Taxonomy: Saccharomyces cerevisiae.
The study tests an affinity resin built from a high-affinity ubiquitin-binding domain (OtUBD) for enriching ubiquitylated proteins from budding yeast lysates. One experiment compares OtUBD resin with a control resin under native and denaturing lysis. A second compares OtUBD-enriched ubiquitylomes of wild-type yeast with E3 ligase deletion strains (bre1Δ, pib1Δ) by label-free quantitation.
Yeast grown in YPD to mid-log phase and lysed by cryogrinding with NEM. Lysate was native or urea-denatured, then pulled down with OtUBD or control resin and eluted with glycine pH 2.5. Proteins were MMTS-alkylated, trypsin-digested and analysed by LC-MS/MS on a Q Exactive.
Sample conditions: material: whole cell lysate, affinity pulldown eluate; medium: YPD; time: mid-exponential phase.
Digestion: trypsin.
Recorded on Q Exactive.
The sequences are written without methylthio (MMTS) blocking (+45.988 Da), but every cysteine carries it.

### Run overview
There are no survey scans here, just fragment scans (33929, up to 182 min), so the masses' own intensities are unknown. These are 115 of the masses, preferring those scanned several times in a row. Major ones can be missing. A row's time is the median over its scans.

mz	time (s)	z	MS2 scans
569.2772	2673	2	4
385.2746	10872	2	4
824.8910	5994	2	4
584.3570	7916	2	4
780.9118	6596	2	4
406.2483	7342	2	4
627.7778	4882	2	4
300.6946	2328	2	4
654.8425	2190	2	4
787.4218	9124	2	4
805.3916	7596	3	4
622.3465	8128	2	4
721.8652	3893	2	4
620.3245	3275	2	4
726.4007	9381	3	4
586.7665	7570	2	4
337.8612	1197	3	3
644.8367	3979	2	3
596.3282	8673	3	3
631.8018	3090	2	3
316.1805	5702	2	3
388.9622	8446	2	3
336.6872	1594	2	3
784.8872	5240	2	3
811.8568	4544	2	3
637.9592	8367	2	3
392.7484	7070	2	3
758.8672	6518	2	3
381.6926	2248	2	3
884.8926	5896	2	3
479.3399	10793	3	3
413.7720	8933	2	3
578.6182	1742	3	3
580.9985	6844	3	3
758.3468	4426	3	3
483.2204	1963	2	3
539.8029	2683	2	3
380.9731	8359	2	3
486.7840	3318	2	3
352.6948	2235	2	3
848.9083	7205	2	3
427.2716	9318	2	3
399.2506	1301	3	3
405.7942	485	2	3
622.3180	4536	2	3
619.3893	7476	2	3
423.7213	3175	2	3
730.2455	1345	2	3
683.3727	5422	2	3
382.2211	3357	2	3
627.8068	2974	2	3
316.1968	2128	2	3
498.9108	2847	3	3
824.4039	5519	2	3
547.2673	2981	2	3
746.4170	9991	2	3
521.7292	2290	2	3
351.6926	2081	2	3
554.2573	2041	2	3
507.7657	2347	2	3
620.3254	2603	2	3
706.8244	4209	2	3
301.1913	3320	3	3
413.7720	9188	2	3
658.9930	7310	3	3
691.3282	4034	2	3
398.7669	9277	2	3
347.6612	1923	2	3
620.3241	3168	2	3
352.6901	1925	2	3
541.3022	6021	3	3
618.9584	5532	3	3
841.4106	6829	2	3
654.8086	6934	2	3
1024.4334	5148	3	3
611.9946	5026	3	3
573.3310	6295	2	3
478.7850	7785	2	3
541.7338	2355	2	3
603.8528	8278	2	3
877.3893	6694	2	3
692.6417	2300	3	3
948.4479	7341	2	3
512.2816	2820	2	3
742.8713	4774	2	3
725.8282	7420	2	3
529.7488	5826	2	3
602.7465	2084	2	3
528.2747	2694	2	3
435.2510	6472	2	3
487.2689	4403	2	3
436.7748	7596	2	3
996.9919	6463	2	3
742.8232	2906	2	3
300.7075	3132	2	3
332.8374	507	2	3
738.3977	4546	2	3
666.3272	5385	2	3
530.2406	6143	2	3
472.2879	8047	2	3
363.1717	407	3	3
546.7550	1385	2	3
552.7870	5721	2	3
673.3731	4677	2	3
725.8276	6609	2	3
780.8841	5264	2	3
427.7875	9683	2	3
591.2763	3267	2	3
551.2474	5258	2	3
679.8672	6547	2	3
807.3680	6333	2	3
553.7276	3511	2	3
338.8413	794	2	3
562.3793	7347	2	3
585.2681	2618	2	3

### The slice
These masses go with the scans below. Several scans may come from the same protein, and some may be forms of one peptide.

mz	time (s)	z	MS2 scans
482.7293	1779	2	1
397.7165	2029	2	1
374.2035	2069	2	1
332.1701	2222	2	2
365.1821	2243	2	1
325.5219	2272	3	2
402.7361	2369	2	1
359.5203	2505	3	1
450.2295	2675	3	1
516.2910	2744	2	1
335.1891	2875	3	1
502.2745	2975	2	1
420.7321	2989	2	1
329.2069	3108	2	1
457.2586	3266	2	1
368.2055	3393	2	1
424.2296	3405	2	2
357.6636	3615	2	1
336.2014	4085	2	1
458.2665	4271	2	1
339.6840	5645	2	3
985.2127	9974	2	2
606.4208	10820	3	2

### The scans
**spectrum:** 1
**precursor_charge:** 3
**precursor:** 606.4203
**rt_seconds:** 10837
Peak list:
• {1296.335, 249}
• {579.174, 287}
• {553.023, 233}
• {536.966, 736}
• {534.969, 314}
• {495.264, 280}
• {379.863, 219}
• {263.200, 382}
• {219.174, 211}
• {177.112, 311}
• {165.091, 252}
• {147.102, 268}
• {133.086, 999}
Proposed sequence: no reliable match

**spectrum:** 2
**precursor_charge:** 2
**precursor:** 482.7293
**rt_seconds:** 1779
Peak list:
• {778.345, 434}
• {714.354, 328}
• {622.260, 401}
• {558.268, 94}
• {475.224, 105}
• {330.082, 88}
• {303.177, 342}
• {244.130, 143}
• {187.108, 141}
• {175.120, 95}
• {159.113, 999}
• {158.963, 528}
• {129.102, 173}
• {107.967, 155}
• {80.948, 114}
Proposed sequence: SVGVM[+15.9949]GDQR
Assignment confidence: 99%
Other contenders: none
Fragment matches:
a2: 159.113
y7: 778.345
y5: 622.260
y2: 303.177
y7-CH4SO: 714.354
b3: 244.130
b2: 187.108
y4: 475.224
y1: 175.120

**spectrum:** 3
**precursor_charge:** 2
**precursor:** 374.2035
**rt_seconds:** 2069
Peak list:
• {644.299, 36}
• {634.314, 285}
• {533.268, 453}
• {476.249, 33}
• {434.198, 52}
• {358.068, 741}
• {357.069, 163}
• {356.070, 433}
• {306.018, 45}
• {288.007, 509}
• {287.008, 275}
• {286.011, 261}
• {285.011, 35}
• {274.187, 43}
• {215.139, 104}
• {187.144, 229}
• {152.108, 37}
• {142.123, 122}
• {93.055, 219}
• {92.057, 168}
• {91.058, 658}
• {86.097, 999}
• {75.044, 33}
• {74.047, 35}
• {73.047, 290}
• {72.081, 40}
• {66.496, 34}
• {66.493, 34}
Proposed sequence: LTGSDRV
Assignment confidence: 98%
Other contenders: none
Fragment matches:
imm L/I: 86.097
y5: 533.268
y6: 634.314
a2: 187.144
b2: 215.139
y2: 274.187
imm V: 72.081
y4: 476.249

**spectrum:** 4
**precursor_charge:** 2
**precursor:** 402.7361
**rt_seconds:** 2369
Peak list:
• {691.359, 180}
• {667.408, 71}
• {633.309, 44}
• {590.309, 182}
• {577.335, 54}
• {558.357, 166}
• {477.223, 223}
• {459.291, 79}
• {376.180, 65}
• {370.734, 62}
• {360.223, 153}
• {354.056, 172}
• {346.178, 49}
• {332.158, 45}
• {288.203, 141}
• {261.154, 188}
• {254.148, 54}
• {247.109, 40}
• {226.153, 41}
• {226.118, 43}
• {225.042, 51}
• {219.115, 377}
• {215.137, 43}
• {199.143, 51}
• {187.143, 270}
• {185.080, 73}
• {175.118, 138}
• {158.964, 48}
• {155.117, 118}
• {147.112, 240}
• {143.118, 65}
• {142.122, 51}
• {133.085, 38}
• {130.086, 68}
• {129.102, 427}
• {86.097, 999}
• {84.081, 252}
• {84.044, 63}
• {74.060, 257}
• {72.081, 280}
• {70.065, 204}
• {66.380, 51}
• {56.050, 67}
Proposed sequence: M[+15.9949]VVVVNK
Assignment confidence: 99%
Other contenders: none
Fragment matches:
y1-H2O: 129.102
a2: 219.115
imm V: 72.081
imm K-NH3: 84.081
y1: 147.112
y2: 261.154
y5: 558.357
y3: 360.223
y4: 459.291
y1-NH3: 130.086
precursor-CH4SO++: 370.734
b3: 346.178
b2: 247.109

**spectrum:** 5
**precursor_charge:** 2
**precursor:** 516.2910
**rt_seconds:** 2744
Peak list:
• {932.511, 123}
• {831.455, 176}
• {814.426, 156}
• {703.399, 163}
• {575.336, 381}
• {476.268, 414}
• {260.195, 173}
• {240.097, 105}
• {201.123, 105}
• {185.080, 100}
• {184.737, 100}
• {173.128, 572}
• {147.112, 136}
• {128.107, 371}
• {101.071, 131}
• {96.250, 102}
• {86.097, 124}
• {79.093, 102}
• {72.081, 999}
Proposed sequence: VTQQVSELK
Assignment confidence: 99%
Other contenders: none
Fragment matches:
imm V: 72.081
a2: 173.128
y4: 476.268
y5: 575.336
y7: 831.455
y2: 260.195
y6: 703.399
y7-NH3: 814.426
y1: 147.112
imm Q: 101.071
imm L/I: 86.097
y8: 932.511
b2: 201.123

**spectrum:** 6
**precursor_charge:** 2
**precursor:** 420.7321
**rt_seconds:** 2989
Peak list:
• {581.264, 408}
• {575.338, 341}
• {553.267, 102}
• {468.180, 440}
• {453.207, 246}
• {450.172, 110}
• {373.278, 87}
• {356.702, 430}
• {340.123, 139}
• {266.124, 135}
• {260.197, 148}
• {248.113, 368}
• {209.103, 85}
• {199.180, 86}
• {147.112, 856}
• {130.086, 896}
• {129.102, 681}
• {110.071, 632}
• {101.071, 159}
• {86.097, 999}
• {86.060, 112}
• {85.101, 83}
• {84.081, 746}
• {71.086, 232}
Proposed sequence: unassigned

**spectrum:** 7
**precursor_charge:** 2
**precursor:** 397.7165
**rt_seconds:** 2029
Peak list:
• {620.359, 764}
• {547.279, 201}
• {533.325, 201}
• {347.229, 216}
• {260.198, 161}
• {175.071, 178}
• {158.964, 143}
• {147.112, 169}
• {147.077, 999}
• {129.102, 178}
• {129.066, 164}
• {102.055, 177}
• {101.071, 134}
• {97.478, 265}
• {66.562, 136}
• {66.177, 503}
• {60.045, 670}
Proposed sequence: SSSSVSLK
Assignment confidence: 99%
Other contenders: none
Fragment matches:
a2: 147.077
y6: 620.359
a1: 60.045
y3: 347.229
y5: 533.325
y1-H2O: 129.102
b2: 175.071
y1: 147.112
y2: 260.198

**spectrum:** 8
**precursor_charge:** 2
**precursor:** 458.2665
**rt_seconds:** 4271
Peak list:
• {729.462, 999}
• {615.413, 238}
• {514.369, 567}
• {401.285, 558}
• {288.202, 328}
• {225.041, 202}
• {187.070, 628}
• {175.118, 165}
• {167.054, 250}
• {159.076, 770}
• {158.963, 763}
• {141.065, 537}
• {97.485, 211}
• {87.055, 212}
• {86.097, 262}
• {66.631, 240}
Proposed sequence: GELTNILR
Assignment confidence: 70%
Other contenders: none
Fragment matches:
y6: 729.462
a2: 159.076
b2: 187.070
y3: 401.285
y2: 288.202
imm L/I: 86.097
imm N: 87.055
y1: 175.118

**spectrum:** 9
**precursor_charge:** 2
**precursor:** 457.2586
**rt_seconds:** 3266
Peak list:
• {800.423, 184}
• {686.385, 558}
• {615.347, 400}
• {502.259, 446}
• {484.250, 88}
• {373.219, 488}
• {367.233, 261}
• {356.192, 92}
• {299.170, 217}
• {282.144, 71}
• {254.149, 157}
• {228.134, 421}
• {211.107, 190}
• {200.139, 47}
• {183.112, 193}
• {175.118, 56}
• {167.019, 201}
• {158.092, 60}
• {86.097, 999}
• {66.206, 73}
Proposed sequence: unidentified

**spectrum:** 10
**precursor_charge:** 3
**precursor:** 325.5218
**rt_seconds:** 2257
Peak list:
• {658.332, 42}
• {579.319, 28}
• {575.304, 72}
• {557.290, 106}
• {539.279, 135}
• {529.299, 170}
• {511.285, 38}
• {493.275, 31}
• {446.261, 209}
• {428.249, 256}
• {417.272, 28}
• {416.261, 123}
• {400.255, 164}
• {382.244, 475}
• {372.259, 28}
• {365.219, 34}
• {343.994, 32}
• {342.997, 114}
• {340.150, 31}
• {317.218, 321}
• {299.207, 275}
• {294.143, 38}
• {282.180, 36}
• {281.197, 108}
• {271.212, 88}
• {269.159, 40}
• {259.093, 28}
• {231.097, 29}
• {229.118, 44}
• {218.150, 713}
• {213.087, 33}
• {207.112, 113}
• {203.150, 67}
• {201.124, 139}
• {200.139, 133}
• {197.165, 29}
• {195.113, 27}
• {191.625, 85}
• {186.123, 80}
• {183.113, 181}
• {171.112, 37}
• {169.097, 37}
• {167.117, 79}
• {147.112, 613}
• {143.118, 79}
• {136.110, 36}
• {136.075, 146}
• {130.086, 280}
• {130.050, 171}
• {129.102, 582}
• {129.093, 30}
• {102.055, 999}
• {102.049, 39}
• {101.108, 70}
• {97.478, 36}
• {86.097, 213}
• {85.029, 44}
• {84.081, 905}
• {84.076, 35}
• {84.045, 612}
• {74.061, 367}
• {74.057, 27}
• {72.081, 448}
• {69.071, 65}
Proposed sequence: KGITEEVAK
Assignment confidence: 99%
Other contenders: none
Fragment matches:
imm E: 102.055
imm K-NH3: 84.081
y2: 218.150
y1: 147.112
imm E-H2O: 84.045
y1-H2O: 129.102
b4-H2O: 382.244
imm V: 72.081
y1++: 74.061
y3: 317.218
y1-NH3: 130.086
b3: 299.207
y4-H2O: 428.249
imm L/I: 86.097
y4: 446.261
b5: 529.299
b4: 400.255
y2-NH3: 201.124
y2-H2O: 200.139
b3-H2O: 281.197
y5-H2O: 557.290
a3: 271.212
b4-H2O++: 191.625
b2: 186.123
int GI-CO: 143.118
y5: 575.304
a1: 101.108
int EV: 229.118
b5-H2O: 511.285
int GI: 171.112
b2-NH3: 169.097
b3-NH3: 282.180
int TE-H2O: 213.087
int TE: 231.097
a4: 372.259
int EE: 259.093

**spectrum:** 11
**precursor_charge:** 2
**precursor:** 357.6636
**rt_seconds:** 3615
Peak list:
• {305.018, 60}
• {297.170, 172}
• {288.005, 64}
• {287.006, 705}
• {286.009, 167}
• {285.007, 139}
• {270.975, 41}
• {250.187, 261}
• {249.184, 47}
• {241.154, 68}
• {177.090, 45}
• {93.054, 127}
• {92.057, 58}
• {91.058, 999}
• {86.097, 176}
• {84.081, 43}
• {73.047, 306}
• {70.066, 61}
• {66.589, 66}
Proposed sequence: none found

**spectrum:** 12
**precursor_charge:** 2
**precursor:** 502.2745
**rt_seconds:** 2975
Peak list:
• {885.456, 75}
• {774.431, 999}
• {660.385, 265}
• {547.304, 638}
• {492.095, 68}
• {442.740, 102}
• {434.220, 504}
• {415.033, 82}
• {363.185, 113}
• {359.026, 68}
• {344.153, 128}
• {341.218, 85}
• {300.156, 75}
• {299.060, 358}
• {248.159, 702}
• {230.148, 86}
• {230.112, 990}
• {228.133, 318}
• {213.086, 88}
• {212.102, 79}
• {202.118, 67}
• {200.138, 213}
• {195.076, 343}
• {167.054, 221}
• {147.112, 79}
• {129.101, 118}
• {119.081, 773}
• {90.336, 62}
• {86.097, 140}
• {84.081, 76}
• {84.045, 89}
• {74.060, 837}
Proposed sequence: TQNIIADTK
Assignment confidence: 99%
Other contenders: none
Fragment matches:
y7: 774.431
b2: 230.112
a1: 74.060
y2: 248.159
y5: 547.304
y4: 434.220
int NI: 228.133
y6: 660.385
int NI-CO: 200.138
imm L/I: 86.097
b3: 344.153
y1-H2O: 129.101
y3: 363.185
y8-H2O++: 442.740
imm Q-NH3: 84.045
b2-NH3: 213.086
y2-H2O: 230.148
int NII: 341.218
y1: 147.112
b2-H2O: 212.102
imm K-NH3: 84.081
y8-NH3: 885.456
int IAD: 300.156
a2: 202.118

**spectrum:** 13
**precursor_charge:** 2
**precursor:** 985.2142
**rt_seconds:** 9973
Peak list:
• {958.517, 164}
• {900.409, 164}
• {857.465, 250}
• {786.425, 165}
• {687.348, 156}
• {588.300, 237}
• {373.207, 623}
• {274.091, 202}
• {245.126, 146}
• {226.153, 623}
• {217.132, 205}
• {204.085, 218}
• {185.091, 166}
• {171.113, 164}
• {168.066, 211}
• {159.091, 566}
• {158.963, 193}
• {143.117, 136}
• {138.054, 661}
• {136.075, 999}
Proposed sequence: unidentified

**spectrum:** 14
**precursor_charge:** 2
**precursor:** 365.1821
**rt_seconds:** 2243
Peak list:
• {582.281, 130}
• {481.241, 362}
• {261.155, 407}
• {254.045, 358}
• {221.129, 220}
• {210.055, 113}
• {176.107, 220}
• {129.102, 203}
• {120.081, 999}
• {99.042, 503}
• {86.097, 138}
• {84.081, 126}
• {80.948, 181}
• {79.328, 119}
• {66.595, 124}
Proposed sequence: FTGYGGK
Assignment confidence: 95%
Other contenders: none
Fragment matches:
imm F: 120.081
y3: 261.155
y5: 481.241
a2: 221.129
y1-H2O: 129.102
y6: 582.281
imm K-NH3: 84.081

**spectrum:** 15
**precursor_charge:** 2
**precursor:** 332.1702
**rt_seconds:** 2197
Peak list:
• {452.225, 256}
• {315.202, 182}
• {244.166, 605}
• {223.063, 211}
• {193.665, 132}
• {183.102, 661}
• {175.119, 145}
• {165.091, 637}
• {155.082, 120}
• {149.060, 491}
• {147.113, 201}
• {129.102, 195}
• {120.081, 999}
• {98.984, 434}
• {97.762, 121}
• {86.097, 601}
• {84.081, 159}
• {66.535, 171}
Proposed sequence: unidentified

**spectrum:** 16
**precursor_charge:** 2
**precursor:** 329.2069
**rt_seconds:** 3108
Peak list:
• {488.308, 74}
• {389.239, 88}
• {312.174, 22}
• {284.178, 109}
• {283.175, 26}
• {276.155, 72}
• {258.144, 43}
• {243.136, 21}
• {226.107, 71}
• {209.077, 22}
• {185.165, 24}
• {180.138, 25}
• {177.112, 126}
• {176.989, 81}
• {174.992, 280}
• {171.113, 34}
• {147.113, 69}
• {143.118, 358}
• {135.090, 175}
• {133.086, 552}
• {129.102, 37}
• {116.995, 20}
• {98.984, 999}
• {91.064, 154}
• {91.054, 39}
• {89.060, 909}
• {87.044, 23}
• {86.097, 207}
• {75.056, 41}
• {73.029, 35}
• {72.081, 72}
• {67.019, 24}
Proposed sequence: no peptide assigned

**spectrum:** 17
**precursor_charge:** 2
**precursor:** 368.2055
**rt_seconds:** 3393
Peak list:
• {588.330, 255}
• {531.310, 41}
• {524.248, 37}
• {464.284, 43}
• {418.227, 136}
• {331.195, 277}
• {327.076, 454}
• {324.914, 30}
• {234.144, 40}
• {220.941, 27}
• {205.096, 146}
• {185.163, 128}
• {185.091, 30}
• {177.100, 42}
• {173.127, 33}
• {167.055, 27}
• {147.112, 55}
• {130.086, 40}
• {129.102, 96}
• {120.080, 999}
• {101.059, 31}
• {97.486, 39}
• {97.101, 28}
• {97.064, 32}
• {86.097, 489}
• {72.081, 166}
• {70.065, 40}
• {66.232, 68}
Proposed sequence: FGLSPSK
Assignment confidence: 99%
Other contenders: none
Fragment matches:
imm F: 120.080
imm L/I: 86.097
y3: 331.195
y6: 588.330
b2: 205.096
y4: 418.227
y1-H2O: 129.102
y1: 147.112
a2: 177.100
y5: 531.310
y1-NH3: 130.086
imm P: 70.065
y2: 234.144
int SP: 185.091

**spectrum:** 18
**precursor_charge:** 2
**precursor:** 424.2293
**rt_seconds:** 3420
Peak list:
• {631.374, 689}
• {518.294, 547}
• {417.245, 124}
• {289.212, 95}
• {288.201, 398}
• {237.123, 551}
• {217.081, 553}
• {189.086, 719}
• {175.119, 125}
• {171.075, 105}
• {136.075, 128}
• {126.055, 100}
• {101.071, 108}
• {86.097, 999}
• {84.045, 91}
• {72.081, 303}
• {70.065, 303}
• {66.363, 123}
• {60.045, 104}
Proposed sequence: SEITELR
Assignment confidence: 99%
Other contenders: none
Fragment matches:
imm L/I: 86.097
a2: 189.086
y5: 631.374
b2: 217.081
y4: 518.294
y2: 288.201
y1: 175.119
y3: 417.245
a1: 60.045
imm E-H2O: 84.045

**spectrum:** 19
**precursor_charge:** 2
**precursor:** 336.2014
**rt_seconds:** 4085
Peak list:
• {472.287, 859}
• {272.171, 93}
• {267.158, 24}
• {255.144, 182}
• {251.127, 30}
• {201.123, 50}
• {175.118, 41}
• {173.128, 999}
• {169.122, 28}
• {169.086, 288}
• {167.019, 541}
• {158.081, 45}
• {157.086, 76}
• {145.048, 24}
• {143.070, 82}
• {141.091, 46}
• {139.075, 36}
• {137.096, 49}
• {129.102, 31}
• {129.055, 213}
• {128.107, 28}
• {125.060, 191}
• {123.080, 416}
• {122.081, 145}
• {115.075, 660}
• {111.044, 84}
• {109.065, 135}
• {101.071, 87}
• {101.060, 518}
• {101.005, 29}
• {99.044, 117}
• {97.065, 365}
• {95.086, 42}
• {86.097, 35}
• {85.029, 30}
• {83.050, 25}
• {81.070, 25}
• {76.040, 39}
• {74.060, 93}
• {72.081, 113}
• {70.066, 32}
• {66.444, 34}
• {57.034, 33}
Proposed sequence: not identified

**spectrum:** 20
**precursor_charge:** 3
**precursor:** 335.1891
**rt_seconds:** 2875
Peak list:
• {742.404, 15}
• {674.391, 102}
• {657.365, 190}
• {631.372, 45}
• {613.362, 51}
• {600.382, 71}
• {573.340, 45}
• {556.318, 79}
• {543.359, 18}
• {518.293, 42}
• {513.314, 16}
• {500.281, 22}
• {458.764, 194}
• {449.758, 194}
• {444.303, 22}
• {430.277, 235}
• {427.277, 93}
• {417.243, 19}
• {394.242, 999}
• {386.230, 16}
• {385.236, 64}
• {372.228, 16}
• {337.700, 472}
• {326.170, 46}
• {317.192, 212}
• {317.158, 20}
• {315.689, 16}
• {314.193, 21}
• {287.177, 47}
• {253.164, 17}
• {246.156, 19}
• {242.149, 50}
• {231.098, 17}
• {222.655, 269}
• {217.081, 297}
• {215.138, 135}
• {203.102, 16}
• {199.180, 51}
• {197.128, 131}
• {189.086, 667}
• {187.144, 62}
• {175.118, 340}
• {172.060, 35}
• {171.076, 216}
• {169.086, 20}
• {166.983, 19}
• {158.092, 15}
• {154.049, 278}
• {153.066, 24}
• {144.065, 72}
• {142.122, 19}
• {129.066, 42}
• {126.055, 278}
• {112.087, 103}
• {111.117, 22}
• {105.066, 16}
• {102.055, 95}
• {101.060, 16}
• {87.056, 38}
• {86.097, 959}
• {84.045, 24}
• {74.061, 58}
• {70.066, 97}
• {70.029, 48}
Against scan 18, this peptide measures about 156.10 Da heavier. The peaks in common include scan 18's b2 and y1. Moved by the same mass: scan 18's y2 to 444.303 (y3 here), y3 to 573.340 (y4 here), y4 to 674.391 (y5 here).
Proposed sequence: SEITELRR
Assignment confidence: 99%
Other contenders: none
Fragment matches:
y6++: 394.242
imm L/I: 86.097
a2: 189.086
y5++: 337.700
y1: 175.118
b2: 217.081
y3++: 222.655
y7-H2O++: 449.758
y7++: 458.764
y5-NH3: 657.365
int IT: 215.138
int IT-H2O: 197.128
imm R-NH3: 112.087
y5: 674.391
imm E: 102.055
y3-NH3: 427.277
y4-NH3: 556.318
y6-H2O++: 385.236
int IT-CO: 187.144
imm T: 74.061
y4++: 287.177
y4: 573.340
imm E-H2O: 84.045
y3: 444.303
int TELR: 500.281
y2-NH3: 314.193
int TE: 231.098
int TE-CO: 203.102
y1-NH3: 158.092

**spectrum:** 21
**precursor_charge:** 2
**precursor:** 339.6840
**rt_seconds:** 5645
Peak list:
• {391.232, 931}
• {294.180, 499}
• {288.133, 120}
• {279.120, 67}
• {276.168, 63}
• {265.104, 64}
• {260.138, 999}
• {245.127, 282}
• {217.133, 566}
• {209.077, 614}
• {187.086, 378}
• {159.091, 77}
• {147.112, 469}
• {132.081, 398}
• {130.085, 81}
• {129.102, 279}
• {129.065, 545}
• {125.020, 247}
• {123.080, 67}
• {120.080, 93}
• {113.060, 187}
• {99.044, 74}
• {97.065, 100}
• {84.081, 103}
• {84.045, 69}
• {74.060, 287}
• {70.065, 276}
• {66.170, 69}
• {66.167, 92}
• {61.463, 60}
Proposed sequence: unassigned

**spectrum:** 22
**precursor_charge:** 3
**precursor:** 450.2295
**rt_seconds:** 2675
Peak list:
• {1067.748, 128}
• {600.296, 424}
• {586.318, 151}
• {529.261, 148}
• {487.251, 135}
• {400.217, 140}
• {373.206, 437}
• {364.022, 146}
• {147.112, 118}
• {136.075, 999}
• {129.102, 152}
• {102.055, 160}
Proposed sequence: KAEAEAYVNPEK
Assignment confidence: 99%
Other contenders: none
Fragment matches:
imm Y: 136.075
y3: 373.206
b6: 600.296
imm E: 102.055
y1-H2O: 129.102
y5: 586.318
b5: 529.261
b4: 400.217
y4: 487.251
y1: 147.112

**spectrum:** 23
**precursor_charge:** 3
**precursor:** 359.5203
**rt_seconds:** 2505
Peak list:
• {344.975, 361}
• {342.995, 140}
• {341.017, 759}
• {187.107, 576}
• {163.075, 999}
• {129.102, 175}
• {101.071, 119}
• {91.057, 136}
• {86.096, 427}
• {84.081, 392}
Proposed sequence: unidentified

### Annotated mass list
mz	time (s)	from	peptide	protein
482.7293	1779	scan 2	SVGVM[+15.9949]GDQR	GUA1
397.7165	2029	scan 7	SSSSVSLK	GPD1
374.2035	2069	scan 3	LTGSDRV	RPN7
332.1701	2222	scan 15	unlabelled	-
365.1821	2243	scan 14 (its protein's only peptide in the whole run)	FTGYGGK	ERO1 (rests on one peptide)
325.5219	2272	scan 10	KGITEEVAK	RPL24A (or a close relative)
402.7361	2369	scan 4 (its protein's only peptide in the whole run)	M[+15.9949]VVVVNK	SUP35 (rests on one peptide)
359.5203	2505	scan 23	unlabelled	-
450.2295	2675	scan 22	KAEAEAYVNPEK	STI1
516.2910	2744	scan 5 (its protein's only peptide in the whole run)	VTQQVSELK	WRS1 (rests on one peptide)
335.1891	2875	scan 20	SEITELRR	KRT10 of Homo sapiens (or a close relative), a contaminant
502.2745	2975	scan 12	TQNIIADTK	APE3
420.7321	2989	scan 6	unlabelled	-
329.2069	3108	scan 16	unlabelled	-
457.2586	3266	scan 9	unlabelled	-
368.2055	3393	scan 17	FGLSPSK	CDC48
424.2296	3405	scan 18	SEITELR	KRT10 of Homo sapiens (or a close relative), a contaminant
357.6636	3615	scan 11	unlabelled	-
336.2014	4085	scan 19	unlabelled	-
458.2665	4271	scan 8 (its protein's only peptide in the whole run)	GELTNILR (uncertain)	AVT7, if the peptide is right (rests on one peptide)
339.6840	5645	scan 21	unlabelled	-
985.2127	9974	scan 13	unlabelled	-
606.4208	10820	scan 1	unlabelled	-

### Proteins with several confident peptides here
- Scans 18 and 20: 2 peptides of Keratin, type I cytoskeletal 10 (KRT10, P13645, Homo sapiens), a common contaminant. These scans cover residues 363-370 of its 584 residues.